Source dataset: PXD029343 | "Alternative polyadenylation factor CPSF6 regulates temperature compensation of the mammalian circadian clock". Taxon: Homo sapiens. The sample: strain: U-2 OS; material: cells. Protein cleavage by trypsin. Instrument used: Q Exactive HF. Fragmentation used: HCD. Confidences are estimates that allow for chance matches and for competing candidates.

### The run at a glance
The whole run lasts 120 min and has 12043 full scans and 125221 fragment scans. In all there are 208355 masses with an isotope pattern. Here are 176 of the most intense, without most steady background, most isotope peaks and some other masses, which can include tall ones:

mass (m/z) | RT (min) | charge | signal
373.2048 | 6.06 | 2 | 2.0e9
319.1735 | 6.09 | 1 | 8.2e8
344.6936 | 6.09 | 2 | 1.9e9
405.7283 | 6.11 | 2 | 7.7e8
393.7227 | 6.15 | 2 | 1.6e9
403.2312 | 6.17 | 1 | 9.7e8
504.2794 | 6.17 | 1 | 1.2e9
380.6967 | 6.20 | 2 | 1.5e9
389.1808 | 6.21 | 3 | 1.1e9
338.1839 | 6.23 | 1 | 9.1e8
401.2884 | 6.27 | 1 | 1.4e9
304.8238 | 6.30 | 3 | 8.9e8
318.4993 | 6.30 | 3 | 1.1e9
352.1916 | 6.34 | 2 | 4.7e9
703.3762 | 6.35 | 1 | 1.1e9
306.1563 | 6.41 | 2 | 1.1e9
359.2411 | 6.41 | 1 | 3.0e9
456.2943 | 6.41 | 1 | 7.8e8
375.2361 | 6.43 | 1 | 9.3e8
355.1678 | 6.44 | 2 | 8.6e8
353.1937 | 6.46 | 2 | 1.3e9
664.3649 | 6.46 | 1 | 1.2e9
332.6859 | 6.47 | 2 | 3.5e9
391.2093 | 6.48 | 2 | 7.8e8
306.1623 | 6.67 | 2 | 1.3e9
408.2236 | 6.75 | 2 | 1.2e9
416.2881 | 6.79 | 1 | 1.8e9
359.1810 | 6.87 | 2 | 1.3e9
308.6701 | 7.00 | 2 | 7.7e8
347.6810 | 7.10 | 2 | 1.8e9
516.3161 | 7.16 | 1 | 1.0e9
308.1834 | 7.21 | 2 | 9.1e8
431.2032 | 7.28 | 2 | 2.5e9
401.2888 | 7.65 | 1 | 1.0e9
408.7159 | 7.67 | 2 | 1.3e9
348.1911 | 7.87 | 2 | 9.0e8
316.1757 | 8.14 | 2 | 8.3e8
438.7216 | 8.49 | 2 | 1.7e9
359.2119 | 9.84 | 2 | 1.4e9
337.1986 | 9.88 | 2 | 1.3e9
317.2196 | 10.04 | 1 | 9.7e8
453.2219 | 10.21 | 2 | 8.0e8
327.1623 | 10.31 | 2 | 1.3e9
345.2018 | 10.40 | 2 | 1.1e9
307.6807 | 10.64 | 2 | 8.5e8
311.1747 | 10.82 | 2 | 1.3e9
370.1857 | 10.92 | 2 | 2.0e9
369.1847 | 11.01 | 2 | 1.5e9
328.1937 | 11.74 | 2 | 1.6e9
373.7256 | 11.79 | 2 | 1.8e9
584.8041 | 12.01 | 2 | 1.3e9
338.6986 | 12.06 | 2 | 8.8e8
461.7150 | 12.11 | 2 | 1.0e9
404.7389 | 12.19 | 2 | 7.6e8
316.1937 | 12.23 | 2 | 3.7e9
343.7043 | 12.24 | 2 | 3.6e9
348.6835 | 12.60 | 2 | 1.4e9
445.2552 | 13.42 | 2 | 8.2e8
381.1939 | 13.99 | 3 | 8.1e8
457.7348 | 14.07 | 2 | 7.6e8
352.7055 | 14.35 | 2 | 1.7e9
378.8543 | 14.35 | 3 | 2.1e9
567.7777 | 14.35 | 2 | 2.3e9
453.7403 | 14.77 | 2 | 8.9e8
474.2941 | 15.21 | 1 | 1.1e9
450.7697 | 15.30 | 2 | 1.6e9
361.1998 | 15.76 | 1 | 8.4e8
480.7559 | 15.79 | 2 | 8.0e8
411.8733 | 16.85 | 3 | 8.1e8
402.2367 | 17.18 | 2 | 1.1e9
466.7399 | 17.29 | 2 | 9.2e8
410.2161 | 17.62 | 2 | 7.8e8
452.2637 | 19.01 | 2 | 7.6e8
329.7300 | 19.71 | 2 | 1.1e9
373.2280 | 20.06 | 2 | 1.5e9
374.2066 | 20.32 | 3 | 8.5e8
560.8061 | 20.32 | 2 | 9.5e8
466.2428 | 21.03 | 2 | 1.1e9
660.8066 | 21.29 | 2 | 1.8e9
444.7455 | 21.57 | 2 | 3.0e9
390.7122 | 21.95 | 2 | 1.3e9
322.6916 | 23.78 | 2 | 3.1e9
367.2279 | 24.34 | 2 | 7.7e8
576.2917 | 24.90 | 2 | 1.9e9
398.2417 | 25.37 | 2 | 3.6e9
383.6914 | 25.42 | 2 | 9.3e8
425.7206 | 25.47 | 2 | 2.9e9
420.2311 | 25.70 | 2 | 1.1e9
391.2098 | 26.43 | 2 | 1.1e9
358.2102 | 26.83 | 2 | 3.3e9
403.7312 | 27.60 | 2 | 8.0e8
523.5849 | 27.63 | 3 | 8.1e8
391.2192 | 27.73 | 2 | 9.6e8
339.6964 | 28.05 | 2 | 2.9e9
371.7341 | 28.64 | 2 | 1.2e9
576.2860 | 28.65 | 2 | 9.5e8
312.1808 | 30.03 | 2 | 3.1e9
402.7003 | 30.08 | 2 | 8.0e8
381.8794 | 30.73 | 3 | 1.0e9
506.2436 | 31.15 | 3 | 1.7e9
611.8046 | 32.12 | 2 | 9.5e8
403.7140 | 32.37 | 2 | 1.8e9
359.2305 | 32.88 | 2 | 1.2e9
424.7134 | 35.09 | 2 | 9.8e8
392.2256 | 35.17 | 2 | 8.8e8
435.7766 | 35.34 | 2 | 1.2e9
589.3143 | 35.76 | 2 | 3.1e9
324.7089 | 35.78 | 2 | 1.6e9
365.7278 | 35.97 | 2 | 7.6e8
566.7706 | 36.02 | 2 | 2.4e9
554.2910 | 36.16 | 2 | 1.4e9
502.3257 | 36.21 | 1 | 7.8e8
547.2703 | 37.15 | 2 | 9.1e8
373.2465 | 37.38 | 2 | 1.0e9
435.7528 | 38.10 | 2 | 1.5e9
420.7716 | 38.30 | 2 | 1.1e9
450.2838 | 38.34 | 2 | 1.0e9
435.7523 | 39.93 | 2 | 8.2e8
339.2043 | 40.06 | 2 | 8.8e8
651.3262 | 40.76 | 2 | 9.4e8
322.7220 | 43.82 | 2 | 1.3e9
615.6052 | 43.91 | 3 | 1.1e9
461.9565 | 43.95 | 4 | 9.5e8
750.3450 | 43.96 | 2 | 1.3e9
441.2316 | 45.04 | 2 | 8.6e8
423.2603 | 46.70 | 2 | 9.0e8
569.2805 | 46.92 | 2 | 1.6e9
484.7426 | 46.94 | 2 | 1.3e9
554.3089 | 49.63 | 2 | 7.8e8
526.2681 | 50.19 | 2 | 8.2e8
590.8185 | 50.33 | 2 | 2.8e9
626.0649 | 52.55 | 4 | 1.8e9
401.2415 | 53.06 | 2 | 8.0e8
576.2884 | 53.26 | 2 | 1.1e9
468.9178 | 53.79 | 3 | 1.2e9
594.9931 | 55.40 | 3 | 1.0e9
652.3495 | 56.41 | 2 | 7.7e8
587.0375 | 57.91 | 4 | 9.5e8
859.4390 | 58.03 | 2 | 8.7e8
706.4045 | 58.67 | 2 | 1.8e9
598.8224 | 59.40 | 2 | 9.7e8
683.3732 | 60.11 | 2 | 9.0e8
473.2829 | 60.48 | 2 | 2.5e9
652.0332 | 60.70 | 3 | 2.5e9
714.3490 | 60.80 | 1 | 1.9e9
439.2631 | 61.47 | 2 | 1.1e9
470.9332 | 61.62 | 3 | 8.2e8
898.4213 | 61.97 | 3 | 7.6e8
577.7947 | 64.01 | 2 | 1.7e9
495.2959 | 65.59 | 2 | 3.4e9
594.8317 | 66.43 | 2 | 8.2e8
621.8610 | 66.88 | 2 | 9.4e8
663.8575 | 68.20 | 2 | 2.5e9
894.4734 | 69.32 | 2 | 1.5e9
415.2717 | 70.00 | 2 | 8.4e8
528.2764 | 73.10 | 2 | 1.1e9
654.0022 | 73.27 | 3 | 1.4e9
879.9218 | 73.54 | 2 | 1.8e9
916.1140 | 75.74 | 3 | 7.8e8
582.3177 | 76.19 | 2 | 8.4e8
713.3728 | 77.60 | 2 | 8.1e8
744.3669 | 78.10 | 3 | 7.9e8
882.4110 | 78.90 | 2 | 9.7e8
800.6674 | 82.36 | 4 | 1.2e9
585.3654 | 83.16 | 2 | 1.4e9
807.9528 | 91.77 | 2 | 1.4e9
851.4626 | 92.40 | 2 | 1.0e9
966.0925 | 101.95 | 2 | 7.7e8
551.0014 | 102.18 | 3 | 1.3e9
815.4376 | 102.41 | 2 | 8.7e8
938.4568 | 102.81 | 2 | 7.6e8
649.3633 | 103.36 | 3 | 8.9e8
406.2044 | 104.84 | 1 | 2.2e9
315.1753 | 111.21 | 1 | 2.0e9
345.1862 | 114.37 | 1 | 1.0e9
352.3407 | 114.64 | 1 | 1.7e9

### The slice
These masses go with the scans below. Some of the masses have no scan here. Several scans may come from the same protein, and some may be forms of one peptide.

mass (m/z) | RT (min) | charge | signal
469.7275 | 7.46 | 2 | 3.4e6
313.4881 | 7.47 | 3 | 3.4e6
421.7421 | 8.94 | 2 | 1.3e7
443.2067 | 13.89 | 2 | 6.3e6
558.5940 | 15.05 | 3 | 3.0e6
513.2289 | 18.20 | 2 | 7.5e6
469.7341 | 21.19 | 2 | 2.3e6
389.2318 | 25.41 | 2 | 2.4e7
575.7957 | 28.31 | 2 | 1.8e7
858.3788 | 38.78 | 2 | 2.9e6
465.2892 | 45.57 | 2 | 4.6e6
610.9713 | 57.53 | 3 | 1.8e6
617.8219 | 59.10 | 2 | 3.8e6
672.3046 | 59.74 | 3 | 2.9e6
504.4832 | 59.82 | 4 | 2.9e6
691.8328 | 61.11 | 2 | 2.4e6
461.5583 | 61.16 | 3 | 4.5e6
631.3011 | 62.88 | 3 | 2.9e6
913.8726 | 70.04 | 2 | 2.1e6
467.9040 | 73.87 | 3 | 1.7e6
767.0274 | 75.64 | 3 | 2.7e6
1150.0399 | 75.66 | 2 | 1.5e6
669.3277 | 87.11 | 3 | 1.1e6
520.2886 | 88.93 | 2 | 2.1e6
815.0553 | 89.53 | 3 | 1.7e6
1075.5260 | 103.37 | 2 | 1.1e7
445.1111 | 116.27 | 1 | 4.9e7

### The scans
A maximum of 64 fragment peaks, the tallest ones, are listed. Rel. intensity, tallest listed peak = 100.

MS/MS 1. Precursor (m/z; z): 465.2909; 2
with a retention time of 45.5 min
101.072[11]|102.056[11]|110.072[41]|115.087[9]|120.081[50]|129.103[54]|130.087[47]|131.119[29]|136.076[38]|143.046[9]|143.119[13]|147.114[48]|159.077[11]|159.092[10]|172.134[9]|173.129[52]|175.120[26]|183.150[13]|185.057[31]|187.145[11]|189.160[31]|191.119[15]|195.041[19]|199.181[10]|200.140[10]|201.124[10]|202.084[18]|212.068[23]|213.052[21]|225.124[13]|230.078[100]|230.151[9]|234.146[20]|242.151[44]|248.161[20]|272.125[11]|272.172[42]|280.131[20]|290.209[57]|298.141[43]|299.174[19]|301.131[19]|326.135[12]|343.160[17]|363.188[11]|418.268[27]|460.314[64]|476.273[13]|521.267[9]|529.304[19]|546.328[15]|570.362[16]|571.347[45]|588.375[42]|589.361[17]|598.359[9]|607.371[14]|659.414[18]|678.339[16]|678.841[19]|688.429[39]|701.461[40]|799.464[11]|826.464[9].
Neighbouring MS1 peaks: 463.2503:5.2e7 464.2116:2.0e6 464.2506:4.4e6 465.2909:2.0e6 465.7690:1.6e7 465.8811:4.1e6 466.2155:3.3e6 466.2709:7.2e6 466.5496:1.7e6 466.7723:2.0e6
Matched peaks:
ion	m/z
y1 +K	147.11
y2 +S	234.15
y3 +E	363.19
y4 +I	476.27
y5 +L	589.36
y6 +V	688.43
b2 +LQ	242.15
y1-H2O	129.10
y1-NH3	130.09
y5-H2O	571.35
y7-NH3	799.46
b2-NH3	225.12
imm(Q)	101.07
imm(E)	102.06
Candidate: LQVLIESK [very strong, 99%]

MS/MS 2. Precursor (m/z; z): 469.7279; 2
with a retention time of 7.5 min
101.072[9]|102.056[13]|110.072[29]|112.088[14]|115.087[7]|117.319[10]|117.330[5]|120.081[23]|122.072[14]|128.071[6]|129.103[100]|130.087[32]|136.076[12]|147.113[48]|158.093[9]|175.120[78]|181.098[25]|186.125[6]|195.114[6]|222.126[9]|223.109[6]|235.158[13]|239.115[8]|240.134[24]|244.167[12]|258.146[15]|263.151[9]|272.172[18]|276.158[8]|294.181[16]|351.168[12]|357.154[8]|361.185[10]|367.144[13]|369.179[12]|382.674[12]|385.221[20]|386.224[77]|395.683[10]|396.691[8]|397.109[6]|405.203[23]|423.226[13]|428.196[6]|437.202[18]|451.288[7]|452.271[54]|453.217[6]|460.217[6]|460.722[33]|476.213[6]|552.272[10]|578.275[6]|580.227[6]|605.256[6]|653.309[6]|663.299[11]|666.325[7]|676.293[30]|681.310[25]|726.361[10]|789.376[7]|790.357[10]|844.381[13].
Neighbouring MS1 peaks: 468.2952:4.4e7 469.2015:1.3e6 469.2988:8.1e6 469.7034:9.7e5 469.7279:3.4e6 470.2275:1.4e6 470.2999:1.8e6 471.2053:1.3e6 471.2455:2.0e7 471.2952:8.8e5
Matched peaks:
ion	m/z
y1 +K	147.11
y2 +E	276.16
y3 +F	423.23
y4 +E	552.27
y5 +E	681.31
y6^2+ +K	405.20
b2 +EK	258.15
b5 +EEF	663.30
y1-H2O	129.10
y1-NH3	130.09
y6-NH3^2+	396.69
b2-H2O	240.13
b3-H2O	369.18
a1	102.06
precursor-H2O^2+	460.72
imm(F)	120.08
Candidate: EKEEFEK [very strong, 99%]

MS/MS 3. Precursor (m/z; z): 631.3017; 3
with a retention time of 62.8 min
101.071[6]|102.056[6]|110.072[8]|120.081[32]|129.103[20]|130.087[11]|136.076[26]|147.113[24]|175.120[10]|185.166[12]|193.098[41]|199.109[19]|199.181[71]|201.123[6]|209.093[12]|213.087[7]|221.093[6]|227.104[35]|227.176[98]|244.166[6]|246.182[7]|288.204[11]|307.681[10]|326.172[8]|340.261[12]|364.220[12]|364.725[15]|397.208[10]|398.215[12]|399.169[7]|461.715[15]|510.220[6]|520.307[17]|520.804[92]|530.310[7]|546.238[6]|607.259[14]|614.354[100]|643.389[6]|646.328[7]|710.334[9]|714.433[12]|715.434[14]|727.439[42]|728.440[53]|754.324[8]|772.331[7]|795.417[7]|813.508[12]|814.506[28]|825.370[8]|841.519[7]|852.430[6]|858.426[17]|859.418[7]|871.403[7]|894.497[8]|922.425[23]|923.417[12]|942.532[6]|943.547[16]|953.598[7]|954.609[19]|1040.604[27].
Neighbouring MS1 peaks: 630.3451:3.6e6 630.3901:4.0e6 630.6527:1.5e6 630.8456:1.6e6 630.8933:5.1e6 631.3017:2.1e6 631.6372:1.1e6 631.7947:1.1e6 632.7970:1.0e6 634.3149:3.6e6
Matched peaks:
ion	m/z
y1 +K	147.11
y4 +DM(ox)T	510.22
y6 +TV	710.33
y7 +D	825.37
y8 +P	922.43
y8^2+	461.72
b2 +EP	227.10
b7	772.33
b8 +V	871.40
y1-H2O	129.10
y1-NH3	130.09
y8-CH4SO	858.43
b2-H2O	209.09
b6-H2O	607.26
b7-H2O	754.32
a1	102.06
a2	199.11
imm(F)	120.08
Candidate: EPPPGM(ox)FVVPDTVDM(ox)TK [very strong, 99%]

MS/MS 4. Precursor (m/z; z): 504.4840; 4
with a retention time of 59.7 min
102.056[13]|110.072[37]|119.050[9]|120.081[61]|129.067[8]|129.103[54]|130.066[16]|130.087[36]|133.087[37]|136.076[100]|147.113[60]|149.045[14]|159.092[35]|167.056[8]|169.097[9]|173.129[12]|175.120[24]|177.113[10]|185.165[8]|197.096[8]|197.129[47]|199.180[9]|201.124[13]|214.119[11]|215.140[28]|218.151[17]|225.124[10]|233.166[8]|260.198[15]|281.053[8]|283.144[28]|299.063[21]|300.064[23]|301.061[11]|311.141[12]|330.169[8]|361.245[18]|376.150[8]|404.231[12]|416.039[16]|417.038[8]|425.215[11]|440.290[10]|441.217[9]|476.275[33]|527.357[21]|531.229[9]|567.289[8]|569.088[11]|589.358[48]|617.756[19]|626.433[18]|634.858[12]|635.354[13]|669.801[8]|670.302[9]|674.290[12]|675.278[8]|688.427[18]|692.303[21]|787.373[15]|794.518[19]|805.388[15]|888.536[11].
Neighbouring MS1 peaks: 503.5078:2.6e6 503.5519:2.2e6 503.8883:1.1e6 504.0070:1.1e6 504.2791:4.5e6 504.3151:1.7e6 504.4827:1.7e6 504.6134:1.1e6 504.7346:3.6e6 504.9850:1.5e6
Matched peaks:
ion	m/z
y1 +K	147.11
y2 +A	218.15
y3 +W	404.23
y4 +Y	567.29
y11^2+	670.30
y13^3+ +HD	531.23
b2 +YF	311.14
b10^2+	617.76
y1-H2O	129.10
y1-NH3	130.09
y2-NH3	201.12
a2	283.14
imm(H)	110.07
imm(F)	120.08
imm(Y)	136.08
imm(W)	159.09
Candidate: YFLHDDRDDGVDYWAK [very strong, 99%]

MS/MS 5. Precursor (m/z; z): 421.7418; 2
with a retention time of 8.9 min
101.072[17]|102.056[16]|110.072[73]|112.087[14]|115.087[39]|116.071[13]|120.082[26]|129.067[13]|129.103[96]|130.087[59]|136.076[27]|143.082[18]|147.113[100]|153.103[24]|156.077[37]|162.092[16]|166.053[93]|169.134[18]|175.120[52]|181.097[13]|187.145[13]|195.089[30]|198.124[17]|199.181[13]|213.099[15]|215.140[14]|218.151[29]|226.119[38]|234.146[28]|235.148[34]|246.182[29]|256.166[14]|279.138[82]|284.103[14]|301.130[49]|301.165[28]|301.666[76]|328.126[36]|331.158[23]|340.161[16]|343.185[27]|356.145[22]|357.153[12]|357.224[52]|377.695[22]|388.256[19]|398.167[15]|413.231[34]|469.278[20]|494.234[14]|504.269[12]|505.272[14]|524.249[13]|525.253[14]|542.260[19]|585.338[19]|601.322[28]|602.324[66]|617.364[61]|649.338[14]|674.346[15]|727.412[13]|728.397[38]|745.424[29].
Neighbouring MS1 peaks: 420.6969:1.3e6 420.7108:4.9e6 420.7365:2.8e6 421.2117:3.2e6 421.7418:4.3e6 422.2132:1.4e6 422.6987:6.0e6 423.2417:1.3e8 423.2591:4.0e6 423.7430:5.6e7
Matched peaks:
ion	m/z
y1 +K	147.11
y2 +A	218.15
y4 +GL	388.26
y6 +TQ	617.36
y7 +Q	745.42
b2 +PQ	226.12
y1-H2O	129.10
y1-NH3	130.09
y7-H2O	727.41
y7-NH3	728.40
b5-H2O	494.23
a2	198.12
precursor-NH3^2+	413.23
imm(Q)	101.07
Candidate: PQTQGLAK [very strong, 99%]

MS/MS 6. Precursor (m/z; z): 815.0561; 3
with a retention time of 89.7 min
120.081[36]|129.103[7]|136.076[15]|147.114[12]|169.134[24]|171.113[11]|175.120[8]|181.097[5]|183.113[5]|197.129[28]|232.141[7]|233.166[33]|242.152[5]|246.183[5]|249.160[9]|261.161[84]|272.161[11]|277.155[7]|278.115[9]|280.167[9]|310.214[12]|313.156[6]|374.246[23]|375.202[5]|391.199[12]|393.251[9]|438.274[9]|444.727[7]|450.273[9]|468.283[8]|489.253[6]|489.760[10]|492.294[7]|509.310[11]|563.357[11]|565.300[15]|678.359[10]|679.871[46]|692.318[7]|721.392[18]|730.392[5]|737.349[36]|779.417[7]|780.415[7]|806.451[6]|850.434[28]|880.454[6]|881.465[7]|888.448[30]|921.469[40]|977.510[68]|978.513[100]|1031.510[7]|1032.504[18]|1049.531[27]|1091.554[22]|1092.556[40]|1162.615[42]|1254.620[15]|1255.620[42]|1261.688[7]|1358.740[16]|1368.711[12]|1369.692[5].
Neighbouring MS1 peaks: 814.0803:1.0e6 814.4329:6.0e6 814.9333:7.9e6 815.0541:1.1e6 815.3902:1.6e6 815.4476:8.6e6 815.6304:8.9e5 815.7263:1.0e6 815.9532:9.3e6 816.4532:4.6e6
Matched peaks:
ion	m/z
y1 +R	175.12
y6	692.32
y8 +PV	888.45
y8^2+	444.73
imm(F)	120.08
Candidate: VDGETM(ox)IIM(ox)DSFALPVEGTETR [weak, 60%]

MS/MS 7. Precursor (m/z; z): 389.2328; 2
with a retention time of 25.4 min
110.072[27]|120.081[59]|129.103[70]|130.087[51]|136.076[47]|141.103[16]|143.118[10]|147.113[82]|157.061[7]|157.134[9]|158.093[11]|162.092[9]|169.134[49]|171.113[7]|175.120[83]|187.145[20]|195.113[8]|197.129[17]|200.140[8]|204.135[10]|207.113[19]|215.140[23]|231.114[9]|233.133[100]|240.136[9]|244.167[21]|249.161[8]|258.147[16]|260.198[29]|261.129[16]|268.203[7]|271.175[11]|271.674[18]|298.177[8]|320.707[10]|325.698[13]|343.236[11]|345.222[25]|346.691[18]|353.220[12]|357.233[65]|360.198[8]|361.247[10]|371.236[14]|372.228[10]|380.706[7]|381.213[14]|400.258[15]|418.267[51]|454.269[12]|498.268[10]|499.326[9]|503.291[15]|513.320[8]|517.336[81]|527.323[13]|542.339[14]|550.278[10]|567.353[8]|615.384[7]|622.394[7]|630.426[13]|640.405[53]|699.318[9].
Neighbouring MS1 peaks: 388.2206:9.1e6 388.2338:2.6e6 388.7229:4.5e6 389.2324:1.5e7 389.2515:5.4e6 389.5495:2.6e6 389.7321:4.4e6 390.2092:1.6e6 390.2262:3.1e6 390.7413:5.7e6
Matched peaks:
ion	m/z
y1 +K	147.11
y2 +L	260.20
y3 +T	361.25
y4 +G	418.27
y5 +V	517.34
y6 +I	630.43
b2 +M(ox)I	261.13
b3 +V	360.20
y1-H2O	129.10
y1-NH3	130.09
y3-H2O	343.24
y4-H2O	400.26
y5-H2O	499.33
b2-CH4SO	197.13
b4-CH4SO	353.22
b5-CH4SO	454.27
b6-CH4SO	567.35
a2	233.13
precursor-CH4SO^2+	357.23
internal VGT-H2O	240.14
internal VGT	258.15
Candidate: M(ox)IVGTLK [very strong, 99%]

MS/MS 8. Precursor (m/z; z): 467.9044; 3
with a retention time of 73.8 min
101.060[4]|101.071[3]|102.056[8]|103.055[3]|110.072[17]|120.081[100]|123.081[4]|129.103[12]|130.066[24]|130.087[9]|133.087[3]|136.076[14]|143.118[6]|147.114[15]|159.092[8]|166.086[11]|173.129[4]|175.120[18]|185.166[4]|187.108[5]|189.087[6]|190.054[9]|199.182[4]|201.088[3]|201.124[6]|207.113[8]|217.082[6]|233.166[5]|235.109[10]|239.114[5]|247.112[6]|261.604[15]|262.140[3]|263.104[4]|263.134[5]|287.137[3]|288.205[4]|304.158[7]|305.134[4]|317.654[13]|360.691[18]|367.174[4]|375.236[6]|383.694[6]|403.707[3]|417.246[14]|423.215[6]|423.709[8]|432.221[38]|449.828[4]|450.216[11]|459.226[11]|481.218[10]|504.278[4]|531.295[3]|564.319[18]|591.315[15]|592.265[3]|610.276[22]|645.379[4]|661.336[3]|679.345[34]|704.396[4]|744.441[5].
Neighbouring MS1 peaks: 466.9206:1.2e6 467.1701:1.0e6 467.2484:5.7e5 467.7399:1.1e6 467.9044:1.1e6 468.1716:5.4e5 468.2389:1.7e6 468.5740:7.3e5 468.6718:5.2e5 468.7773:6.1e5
Matched peaks:
ion	m/z
y1 +R	175.12
y2 +E	304.16
y3 +L	417.25
y4 +F	564.32
y5 +D	679.35
b2 +HT	239.11
b3 +Q	367.17
b5 +WG	610.28
y2-NH3	287.14
y5-H2O	661.34
b5-H2O	592.27
imm(Q)	101.07
imm(E)	102.06
imm(H)	110.07
imm(F)	120.08
imm(W)	159.09
Candidate: HTQWGIDFLER [very strong, 99%]

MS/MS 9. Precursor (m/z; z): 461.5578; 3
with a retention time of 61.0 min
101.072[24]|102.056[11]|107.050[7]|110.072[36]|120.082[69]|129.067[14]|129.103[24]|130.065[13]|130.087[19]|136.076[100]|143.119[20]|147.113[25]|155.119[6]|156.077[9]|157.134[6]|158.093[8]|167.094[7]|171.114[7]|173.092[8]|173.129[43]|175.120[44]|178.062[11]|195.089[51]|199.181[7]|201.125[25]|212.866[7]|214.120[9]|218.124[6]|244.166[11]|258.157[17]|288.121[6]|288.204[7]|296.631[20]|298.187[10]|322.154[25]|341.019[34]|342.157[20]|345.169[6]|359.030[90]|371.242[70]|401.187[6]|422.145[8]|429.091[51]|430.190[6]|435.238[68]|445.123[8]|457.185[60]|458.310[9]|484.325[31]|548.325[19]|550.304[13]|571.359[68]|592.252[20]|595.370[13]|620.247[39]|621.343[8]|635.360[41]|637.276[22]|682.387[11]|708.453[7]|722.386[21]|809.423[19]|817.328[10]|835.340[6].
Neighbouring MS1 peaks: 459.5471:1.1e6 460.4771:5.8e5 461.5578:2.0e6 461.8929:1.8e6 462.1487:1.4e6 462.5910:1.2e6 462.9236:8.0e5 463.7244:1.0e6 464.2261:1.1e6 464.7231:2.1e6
Matched peaks:
ion	m/z
y1 +R	175.12
y2 +M(ox)	322.15
y3 +L	435.24
y3^2+	218.12
y4 +L	548.33
y5 +S	635.36
b2 +GH	195.09
b3 +F	342.16
b4 +D	457.19
b5 +Y	620.25
b7 +QS	835.34
y1-NH3	158.09
y2-CH4SO	258.16
y3-CH4SO	371.24
y4-CH4SO	484.33
y5-CH4SO	571.36
b7-H2O	817.33
a2	167.09
a5	592.25
internal SL-CO	173.13
internal SL	201.13
imm(Q)	101.07
imm(H)	110.07
imm(F)	120.08
imm(Y)	136.08
Candidate: GHFDYQSLLM(ox)R [very strong, 99%]

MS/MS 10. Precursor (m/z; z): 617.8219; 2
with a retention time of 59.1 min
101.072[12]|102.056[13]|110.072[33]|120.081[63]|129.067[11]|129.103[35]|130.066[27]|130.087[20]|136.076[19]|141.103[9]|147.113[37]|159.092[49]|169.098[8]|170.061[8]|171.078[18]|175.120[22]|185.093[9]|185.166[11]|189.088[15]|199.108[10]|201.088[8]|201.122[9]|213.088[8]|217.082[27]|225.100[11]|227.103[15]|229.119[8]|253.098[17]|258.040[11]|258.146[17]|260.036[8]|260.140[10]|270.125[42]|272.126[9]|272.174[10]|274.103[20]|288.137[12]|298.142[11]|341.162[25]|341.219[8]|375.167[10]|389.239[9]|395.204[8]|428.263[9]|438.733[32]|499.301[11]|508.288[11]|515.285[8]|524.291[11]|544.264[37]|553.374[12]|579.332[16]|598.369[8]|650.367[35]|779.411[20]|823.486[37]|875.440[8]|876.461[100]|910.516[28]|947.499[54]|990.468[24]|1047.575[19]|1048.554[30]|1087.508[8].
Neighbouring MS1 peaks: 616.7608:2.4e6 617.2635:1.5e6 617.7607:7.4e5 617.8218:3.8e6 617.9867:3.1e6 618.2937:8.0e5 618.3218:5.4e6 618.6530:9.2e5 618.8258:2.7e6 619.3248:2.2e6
Matched peaks:
ion	m/z
y1 +R	175.12
y3 +YG	395.20
y4 +L	508.29
y5 +A	579.33
y6 +A	650.37
y7 +E	779.41
y8 +P	876.46
y8^2+	438.73
y9 +A	947.50
y10 +T	1048.55
b2 +WT	288.14
b2-H2O	270.13
b3-H2O	341.16
a2	260.14
internal EAA	272.13
internal APE	298.14
imm(E)	102.06
imm(Y)	136.08
imm(W)	159.09
Candidate: WTAPEAALYGR [strong, 90%]
Probable second peptide in the scan: TDGFAEAIHSPQVAGVPR, charge 3, m/z 617.99; its peaks: b2 217.08, y2 272.17, b3 274.10, y4 428.26, y5 499.30, y6 598.37, y8 823.49, y9 910.52, y10 1047.58

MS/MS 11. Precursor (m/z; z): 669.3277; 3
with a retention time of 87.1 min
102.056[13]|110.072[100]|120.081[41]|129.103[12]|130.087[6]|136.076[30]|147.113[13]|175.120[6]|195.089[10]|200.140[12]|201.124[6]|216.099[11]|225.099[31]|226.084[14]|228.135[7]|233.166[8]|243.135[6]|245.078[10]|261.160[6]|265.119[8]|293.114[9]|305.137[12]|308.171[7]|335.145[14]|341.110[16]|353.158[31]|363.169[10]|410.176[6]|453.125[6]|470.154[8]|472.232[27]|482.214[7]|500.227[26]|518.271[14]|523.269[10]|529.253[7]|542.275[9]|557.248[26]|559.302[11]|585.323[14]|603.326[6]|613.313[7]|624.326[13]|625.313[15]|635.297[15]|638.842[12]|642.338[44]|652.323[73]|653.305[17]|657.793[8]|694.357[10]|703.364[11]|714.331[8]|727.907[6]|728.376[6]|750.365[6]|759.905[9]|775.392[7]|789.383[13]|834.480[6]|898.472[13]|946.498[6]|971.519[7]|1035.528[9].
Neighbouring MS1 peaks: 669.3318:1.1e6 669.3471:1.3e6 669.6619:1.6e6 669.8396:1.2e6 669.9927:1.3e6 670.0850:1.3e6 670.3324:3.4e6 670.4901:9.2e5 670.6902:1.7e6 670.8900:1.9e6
Matched peaks:
ion	m/z
y1 +K	147.11
y4 +M(ox)TF	542.28
y6 +VS	728.38
y8 +GL	898.47
y9 +H	1035.53
y9^2+	518.27
y11^2+ +GI	603.33
y12^2+ +A	638.84
y13^2+ +E	703.36
y14^2+ +I	759.91
y1-H2O	129.10
y1-NH3	130.09
y8-CH4SO	834.48
y13-H2O^2+	694.36
y14-CH4SO^2+	727.91
b2-H2O	226.08
b3-H2O	341.11
b4-H2O	470.15
a1	102.06
a2	216.10
internal GIH	308.17
imm(H)	110.07
imm(F)	120.08
Candidate: ENDEIEAGIHGLVSM(ox)TFK [very strong, 99%]

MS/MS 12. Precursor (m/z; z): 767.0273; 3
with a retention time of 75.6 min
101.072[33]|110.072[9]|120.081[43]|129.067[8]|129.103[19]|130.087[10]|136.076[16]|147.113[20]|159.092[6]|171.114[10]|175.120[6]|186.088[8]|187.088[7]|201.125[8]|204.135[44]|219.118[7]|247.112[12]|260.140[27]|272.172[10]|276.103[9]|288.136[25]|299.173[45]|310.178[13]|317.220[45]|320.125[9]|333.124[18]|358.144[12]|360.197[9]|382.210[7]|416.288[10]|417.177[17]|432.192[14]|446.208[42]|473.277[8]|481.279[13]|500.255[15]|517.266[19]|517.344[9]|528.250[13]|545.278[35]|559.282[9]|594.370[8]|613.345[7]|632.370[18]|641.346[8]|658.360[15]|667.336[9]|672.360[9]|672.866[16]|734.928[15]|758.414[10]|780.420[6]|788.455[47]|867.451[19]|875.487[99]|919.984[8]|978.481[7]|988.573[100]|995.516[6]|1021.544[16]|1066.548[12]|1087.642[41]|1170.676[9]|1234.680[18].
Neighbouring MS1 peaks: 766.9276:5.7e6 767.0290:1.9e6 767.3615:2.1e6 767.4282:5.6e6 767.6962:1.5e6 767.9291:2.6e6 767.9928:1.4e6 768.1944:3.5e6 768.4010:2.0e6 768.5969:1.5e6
Matched peaks:
ion	m/z
y1 +K	147.11
y2 +Y	310.18
y5 +DEI	667.34
y6 +I	780.42
y7 +S	867.45
y8 +Q	995.52
y9 +A	1066.55
b2 +TW	288.14
b3 +E	417.18
y1-H2O	129.10
y1-NH3	130.09
y8-NH3	978.48
a2	260.14
imm(Q)	101.07
imm(Y)	136.08
imm(W)	159.09
Candidate: TWELANNM(ox)QEAQSIDEIYK [very strong, 99%]
Probable second peptide in the scan: LGQM(ox)VLSGVDTVLGK, charge 2, m/z 766.93; its peaks: b2 171.11, y2 204.14, b3 299.17, y3 317.22, y4 416.29, b4 446.21, b5 545.28, b6 658.36, y8 788.46, y9 875.49, y10 988.57, y11 1087.64, y12 1234.68

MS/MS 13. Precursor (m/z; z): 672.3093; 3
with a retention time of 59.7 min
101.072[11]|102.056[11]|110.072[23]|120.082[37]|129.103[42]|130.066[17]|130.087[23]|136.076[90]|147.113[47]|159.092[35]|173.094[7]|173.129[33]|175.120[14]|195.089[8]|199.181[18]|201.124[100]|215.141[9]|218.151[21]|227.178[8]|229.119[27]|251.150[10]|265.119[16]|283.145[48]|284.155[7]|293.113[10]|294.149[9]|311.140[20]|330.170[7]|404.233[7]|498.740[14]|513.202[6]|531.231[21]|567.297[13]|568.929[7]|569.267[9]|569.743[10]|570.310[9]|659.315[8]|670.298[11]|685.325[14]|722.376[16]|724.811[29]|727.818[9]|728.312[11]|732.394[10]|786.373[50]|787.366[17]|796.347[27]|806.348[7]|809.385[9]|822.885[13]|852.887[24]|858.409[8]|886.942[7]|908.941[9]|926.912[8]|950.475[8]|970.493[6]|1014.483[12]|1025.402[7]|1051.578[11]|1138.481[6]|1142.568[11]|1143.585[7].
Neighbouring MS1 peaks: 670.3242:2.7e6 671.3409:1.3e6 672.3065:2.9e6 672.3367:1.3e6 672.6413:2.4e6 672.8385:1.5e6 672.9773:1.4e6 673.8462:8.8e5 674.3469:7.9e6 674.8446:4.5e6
The same neutral mass as scan 4, in a different charge state and at about the same time. Recurring here: that scan's b2, y1, y2, y3, y4, y11^2+ and y13^3+.
Matched peaks:
ion	m/z
y1 +K	147.11
y2 +A	218.15
y3 +W	404.23
y4 +Y	567.30
y4^2+	284.16
y11^2+	670.30
y12^2+ +D	727.82
y13^2+ +H	796.35
y13^3+	531.23
y14^2+ +L	852.89
y14^3+	568.93
b2 +YF	311.14
b12^2+	724.81
b13^2+ +Y	806.35
y1-H2O	129.10
y1-NH3	130.09
y2-NH3	201.12
a2	283.15
internal LH	251.15
imm(H)	110.07
imm(F)	120.08
imm(Y)	136.08
imm(W)	159.09
y14^3+ 13C	569.27
Candidate: YFLHDDRDDGVDYWAK [very strong, 99%]

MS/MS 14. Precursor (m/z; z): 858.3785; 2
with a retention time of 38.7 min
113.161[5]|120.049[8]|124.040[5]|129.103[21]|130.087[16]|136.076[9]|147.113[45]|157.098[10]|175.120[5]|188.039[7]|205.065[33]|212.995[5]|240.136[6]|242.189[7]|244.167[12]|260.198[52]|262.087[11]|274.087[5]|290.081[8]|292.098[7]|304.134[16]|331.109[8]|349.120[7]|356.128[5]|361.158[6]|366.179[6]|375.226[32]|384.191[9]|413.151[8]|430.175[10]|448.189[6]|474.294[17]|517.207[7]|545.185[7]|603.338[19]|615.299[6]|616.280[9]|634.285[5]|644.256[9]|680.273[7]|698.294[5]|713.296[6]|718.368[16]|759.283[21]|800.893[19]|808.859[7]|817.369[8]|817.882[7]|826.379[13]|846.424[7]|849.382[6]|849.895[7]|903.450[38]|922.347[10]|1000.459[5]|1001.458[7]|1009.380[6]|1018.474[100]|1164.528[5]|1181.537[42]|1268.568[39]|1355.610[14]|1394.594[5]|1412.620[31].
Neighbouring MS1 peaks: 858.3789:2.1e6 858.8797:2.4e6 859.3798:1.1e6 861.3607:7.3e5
Matched peaks:
ion	m/z
y1 +K	147.11
y2 +I	260.20
y3 +D	375.23
y4 +V	474.29
y5 +E	603.34
y6 +D	718.37
y7 +Q	846.42
y8 +G	903.45
y9 +N(deam)	1018.47
y10 +Y	1181.54
y11 +S	1268.57
y12 +S	1355.61
y13 +G	1412.62
b2 +VG	157.10
b3 +M(ox)	304.13
b4 +G	361.16
b5 +S	448.19
y1-NH3	130.09
y2-H2O	242.19
y9-H2O	1000.46
b3-CH4SO	240.14
b5-CH4SO	384.19
b5-H2O	430.18
b6-H2O	517.21
b7-CH4SO	634.29
b7-H2O	680.27
a2	129.10
precursor-CH4SO^2+	826.38
precursor-H2O^2+	849.38
internal GM(ox)	205.07
internal GM(ox)G	262.09
internal M(ox)GS-H2O	274.09
internal M(ox)GS	292.10
internal GM(ox)GS	349.12
imm(Y)	136.08
Candidate: VGM(ox)GSSYN(deam)GQDEVDIK [very strong, 99%]

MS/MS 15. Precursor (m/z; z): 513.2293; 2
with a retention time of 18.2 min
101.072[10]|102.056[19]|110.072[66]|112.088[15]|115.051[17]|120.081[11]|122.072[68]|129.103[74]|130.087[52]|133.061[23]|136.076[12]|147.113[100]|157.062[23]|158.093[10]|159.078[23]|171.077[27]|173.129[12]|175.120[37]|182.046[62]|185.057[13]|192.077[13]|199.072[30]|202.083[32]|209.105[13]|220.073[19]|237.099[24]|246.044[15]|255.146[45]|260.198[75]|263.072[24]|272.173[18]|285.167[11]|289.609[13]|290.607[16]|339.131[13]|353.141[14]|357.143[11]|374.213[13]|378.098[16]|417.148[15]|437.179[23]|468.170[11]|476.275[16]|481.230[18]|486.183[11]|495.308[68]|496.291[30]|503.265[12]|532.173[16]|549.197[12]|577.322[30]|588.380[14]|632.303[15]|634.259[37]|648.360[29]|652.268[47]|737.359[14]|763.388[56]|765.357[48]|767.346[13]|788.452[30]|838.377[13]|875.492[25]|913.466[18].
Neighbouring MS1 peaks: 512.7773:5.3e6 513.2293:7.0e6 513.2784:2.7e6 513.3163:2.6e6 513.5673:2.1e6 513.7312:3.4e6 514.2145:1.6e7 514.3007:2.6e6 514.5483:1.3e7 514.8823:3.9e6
Matched peaks:
ion	m/z
y1 +K	147.11
y2 +L	260.20
y4 +SE	476.28
y5 +T	577.32
y6 +A	648.36
y7 +D	763.39
b2 +DM(ox)	263.07
b3 +D	378.10
y1-H2O	129.10
y1-NH3	130.09
b2-CH4SO	199.07
b5-CH4SO	486.18
b5-H2O	532.17
precursor-CH4SO^2+	481.23
imm(E)	102.06
Candidate: DM(ox)DATSELK [very strong, 99%]

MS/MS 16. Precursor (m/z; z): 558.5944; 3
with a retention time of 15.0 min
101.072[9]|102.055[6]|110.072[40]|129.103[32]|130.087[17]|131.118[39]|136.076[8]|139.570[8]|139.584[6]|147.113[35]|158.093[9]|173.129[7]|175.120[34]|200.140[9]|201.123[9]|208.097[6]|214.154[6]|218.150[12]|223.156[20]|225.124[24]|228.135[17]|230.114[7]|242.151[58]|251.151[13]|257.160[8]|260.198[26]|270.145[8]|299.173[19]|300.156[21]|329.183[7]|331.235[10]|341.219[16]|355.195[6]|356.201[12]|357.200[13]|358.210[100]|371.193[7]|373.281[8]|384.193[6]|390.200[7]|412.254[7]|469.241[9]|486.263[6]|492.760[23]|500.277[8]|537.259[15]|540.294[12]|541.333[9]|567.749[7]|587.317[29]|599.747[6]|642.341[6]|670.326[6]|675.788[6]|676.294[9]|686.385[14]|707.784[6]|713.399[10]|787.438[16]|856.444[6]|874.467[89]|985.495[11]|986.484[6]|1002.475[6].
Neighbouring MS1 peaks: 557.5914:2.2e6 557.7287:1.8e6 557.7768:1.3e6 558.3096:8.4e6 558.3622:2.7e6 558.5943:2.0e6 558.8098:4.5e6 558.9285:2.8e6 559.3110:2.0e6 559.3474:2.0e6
Matched peaks:
ion	m/z
y1 +K	147.11
y2 +I	260.20
b2 +HI	251.15
b5 +QQY	670.33
b9^2+	599.75
b11^2+ +SE	707.78
y1-H2O	129.10
y1-NH3	130.09
a2	223.16
precursor-CH4SO^3+	537.26
imm(Q)	101.07
imm(E)	102.06
imm(H)	110.07
imm(Y)	136.08
Candidate: HIQQYHM(ox)EDSEIK [strong, 90%]

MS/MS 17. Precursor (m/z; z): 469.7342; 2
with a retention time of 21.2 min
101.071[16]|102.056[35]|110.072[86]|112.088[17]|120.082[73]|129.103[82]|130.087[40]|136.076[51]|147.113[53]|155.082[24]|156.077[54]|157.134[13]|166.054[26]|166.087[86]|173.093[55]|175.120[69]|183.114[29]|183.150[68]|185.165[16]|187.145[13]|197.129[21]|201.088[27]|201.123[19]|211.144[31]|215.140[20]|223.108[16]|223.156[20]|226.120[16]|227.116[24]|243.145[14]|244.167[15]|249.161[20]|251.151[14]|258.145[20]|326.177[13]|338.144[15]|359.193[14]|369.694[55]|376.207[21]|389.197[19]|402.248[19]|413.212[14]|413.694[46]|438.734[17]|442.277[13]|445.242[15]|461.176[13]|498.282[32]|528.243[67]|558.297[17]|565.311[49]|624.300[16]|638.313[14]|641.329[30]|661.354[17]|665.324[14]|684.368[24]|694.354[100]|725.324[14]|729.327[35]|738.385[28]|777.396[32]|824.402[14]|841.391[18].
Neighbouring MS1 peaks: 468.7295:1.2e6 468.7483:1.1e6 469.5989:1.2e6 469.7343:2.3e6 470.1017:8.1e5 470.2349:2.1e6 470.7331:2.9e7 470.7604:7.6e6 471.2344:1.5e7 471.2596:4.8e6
Matched peaks:
ion	m/z
y1 +H	156.08
y2 +A	227.12
y4 +SV	413.21
y5 +N(deam)	528.24
y6 +L	641.33
y7 +P	738.39
y7^2+	369.69
b2 +AE	201.09
y6-NH3	624.30
a2	173.09
internal SVA	258.15
imm(E)	102.06
imm(H)	110.07
Candidate: AEPLN(deam)SVAH [very strong, 98%]

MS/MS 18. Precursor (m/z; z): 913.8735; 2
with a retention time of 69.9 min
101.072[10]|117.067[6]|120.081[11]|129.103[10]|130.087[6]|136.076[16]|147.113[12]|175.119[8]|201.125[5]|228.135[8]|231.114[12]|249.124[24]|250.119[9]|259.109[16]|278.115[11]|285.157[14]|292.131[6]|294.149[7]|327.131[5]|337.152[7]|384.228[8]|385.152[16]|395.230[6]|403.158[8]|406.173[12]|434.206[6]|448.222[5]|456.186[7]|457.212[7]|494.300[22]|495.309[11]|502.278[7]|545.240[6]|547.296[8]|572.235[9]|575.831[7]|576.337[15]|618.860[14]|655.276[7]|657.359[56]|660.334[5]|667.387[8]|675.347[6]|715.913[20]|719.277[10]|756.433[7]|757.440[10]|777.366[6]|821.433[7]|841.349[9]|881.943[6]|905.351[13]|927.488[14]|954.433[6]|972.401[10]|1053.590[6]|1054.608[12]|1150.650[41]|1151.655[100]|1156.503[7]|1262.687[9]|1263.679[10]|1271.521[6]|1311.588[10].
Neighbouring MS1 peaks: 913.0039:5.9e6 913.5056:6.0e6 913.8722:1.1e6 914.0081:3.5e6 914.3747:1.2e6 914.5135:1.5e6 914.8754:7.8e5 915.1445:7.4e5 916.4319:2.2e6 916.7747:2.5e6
Matched peaks:
ion	m/z
y1 +K	147.11
y2 +M(ox)	294.15
y3 +Y	457.21
y4 +D	572.24
y5 +M(ox)	719.28
y6 +W	905.35
y1-H2O	129.10
y1-NH3	130.09
y5-CH4SO	655.28
y9-CH4SO	1156.50
y10-CH4SO	1271.52
b2-H2O	259.11
b4-H2O	403.16
a2	249.12
imm(F)	120.08
imm(Y)	136.08
Candidate: EFGSADSDLWM(ox)DYM(ox)K [strong, 90%]

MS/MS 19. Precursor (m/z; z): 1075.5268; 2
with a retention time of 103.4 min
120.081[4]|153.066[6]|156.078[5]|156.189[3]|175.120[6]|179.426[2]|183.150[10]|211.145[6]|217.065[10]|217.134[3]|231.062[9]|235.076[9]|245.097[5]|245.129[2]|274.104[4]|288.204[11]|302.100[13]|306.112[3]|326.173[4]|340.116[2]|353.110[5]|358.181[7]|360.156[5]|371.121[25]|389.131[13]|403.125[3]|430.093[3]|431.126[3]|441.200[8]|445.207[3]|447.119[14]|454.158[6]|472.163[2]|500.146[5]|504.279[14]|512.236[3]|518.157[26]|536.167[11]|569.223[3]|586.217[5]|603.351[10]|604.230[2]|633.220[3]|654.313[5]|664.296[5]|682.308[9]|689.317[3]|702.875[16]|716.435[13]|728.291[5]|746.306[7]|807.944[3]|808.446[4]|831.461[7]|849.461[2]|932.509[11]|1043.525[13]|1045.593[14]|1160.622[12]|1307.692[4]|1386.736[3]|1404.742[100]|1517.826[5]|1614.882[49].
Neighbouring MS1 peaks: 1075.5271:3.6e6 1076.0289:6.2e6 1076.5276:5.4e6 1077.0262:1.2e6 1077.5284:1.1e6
Matched peaks:
ion	m/z
y1 +R	175.12
y2 +L	288.20
y4 +SE	504.28
y5 +V	603.35
y6 +I	716.44
y7 +D	831.46
y8 +T	932.51
y9 +L	1045.59
y10 +D	1160.62
y11 +F	1307.69
y12 +P	1404.74
y12^2+	702.88
y13 +L	1517.83
y14 +P	1614.88
y14^2+	807.94
b2 +DD	231.06
b3 +A	302.10
b4 +S	389.13
b5 +M(ox)	536.17
b6 +P	633.22
b7 +L	746.31
y12-H2O	1386.74
b4-H2O	371.12
b5-H2O	518.16
b6-CH4SO	569.22
b7-CH4SO	682.31
b7-H2O	728.29
a3	274.10
precursor-CH4SO^2+	1043.53
internal PL-CO	183.15
internal PL	211.15
internal SM(ox)-H2O	217.07
internal PF-CO	217.13
internal SM(ox)	235.08
internal M(ox)P	245.10
internal PF	245.13
internal ASM(ox)	306.11
internal M(ox)PL	358.18
internal PFD	360.16
internal PFDLTD	689.32
imm(F)	120.08
y14^2+ 13C	808.45
Candidate: DDASM(ox)PLPFDLTDIVSELR [very strong, 99%]

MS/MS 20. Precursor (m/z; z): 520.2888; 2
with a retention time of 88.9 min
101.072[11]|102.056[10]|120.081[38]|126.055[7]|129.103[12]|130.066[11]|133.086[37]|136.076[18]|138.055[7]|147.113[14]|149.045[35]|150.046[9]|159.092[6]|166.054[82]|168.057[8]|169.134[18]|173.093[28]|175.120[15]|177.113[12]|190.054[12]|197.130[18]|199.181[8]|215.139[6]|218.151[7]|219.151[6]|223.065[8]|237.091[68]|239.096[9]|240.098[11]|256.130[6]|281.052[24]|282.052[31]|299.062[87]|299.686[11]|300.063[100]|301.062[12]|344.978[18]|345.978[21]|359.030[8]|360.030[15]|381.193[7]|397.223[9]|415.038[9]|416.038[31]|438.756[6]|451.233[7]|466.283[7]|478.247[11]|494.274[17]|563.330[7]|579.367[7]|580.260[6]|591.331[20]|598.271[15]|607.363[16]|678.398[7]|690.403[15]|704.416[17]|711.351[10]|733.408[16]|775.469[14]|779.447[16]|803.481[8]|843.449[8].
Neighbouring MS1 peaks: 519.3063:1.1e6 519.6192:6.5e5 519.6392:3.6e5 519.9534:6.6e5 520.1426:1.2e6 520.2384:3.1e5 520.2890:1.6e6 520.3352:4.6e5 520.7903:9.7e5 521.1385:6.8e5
Matched peaks: -
Candidate: not identified

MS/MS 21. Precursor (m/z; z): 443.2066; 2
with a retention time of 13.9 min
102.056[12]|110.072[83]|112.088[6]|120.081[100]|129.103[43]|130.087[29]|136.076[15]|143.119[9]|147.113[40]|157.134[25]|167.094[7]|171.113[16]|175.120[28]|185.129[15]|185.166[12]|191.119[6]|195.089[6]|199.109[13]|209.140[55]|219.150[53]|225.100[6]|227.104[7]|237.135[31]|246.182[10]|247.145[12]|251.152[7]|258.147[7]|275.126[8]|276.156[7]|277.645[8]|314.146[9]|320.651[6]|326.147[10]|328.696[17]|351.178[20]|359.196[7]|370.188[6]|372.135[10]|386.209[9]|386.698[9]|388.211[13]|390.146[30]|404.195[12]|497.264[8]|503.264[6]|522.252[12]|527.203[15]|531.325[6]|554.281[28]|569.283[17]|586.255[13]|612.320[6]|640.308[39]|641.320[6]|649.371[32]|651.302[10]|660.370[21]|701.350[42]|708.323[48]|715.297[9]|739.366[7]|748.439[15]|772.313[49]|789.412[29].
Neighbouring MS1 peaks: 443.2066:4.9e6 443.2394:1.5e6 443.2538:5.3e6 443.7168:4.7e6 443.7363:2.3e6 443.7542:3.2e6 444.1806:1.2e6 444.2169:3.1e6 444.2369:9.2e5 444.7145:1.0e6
Matched peaks:
ion	m/z
y1 +K	147.11
y2 +E	276.16
y4 +YM(ox)	586.26
y5 +E	715.30
y6 +G	772.31
b2 +LG	171.11
y1-H2O	129.10
y1-NH3	130.09
y2-H2O	258.15
y5-CH4SO	651.30
y6-CH4SO	708.32
a2	143.12
imm(E)	102.06
imm(Y)	136.08
Candidate: LGEYM(ox)EK [very strong, 99%]

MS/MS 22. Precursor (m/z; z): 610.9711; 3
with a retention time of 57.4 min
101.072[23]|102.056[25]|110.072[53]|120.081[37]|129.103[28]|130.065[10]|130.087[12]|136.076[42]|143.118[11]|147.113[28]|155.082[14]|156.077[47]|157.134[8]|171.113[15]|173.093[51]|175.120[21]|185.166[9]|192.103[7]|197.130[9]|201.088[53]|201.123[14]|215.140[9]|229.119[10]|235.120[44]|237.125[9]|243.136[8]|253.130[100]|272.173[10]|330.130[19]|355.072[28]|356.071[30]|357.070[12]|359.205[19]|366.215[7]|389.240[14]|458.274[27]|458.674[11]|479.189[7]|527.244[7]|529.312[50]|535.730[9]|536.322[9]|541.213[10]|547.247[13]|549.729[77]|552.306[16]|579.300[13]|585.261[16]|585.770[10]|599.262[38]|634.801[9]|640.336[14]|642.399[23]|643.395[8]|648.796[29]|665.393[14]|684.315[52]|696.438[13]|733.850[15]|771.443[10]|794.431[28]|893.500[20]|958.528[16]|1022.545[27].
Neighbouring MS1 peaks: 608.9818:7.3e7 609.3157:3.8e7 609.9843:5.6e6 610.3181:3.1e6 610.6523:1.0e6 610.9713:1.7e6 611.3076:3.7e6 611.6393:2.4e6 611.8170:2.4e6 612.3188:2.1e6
Matched peaks:
ion	m/z
y1 +R	175.12
y2 +P	272.17
y3 +S	359.21
y4 +V	458.27
y5 +A	529.31
y6 +I	642.40
y7 +E	771.44
b5	527.24
b6 +I	640.34
a2	171.11
imm(Q)	101.07
imm(E)	102.06
Candidate: TPQEAIM(ox)DGTEIAVSPR [strong, 90%]

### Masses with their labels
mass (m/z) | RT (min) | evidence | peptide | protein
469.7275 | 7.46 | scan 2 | EKEEFEK | UTP6
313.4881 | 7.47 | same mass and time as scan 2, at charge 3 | EKEEFEK | UTP6
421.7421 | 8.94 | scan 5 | PQTQGLAK | YES1 (or a close relative)
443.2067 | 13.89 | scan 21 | LGEYM(ox)EK | NIBAN2
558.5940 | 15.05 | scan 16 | HIQQYHM(ox)EDSEIK | OS9
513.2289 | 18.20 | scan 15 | DM(ox)DATSELK | MMGT1
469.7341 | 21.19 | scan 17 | AEPLN(deam)SVAH | LSM8
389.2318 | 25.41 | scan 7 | M(ox)IVGTLK | LSM8
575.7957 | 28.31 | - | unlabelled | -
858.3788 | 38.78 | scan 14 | VGM(ox)GSSYN(deam)GQDEVDIK | FTO
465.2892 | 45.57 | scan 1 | LQVLIESK | UTP6
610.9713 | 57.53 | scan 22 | TPQEAIM(ox)DGTEIAVSPR | RING1
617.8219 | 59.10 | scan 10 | WTAPEAALYGR | YES1 (or a close relative)
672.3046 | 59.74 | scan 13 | YFLHDDRDDGVDYWAK | BCLAF1
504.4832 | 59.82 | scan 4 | YFLHDDRDDGVDYWAK | BCLAF1
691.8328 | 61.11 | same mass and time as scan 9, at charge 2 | GHFDYQSLLM(ox)R | UBE2Z
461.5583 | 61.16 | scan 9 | GHFDYQSLLM(ox)R | UBE2Z
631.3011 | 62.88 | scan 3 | EPPPGM(ox)FVVPDTVDM(ox)TK | UBE2Z
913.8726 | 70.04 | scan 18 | EFGSADSDLWM(ox)DYM(ox)K | UTP6
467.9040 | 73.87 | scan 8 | HTQWGIDFLER | FNBP1L
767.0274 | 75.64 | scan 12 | TWELANNM(ox)QEAQSIDEIYK | COPS5
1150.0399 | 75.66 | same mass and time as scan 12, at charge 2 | TWELANNM(ox)QEAQSIDEIYK | COPS5
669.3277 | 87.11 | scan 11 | ENDEIEAGIHGLVSM(ox)TFK | FAHD1
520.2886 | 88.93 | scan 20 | unlabelled | -
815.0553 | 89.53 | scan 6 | VDGETM(ox)IIM(ox)DSFALPVEGTETR (uncertain) | COPS5, if the peptide is right
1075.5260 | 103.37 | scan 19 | DDASM(ox)PLPFDLTDIVSELR | FTO
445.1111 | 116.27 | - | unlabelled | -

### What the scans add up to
- Scans 1, 2 and 18: 3 peptides of U3 small nucleolar RNA-associated protein 6 homolog (UTP6, Q9NYH9). These scans cover residues 196-202, 410-417 and 539-553 of its 597 residues.
- Scans 3 and 9: 2 peptides of Ubiquitin-conjugating enzyme E2 Z (UBE2Z, Q9H832). These scans cover residues 114-130 and 306-316 of its 354 residues.
- Scans 5 and 10: 2 peptides of Tyrosine-protein kinase Yes (YES1, P07947). These scans cover residues 260-267 and 438-448 of its 543 residues. Each could also come from a close relative.
- Scans 7 and 17: 2 peptides of U6 snRNA-associated Sm-like protein LSm8 (LSM8, O95777). These scans cover residues 22-28 and 88-96 of its 96 residues.
- Scans 14 and 19: 2 peptides of Alpha-ketoglutarate-dependent dioxygenase FTO (FTO, Q9C0B1). These scans cover residues 179-194 and 479-497 of its 505 residues.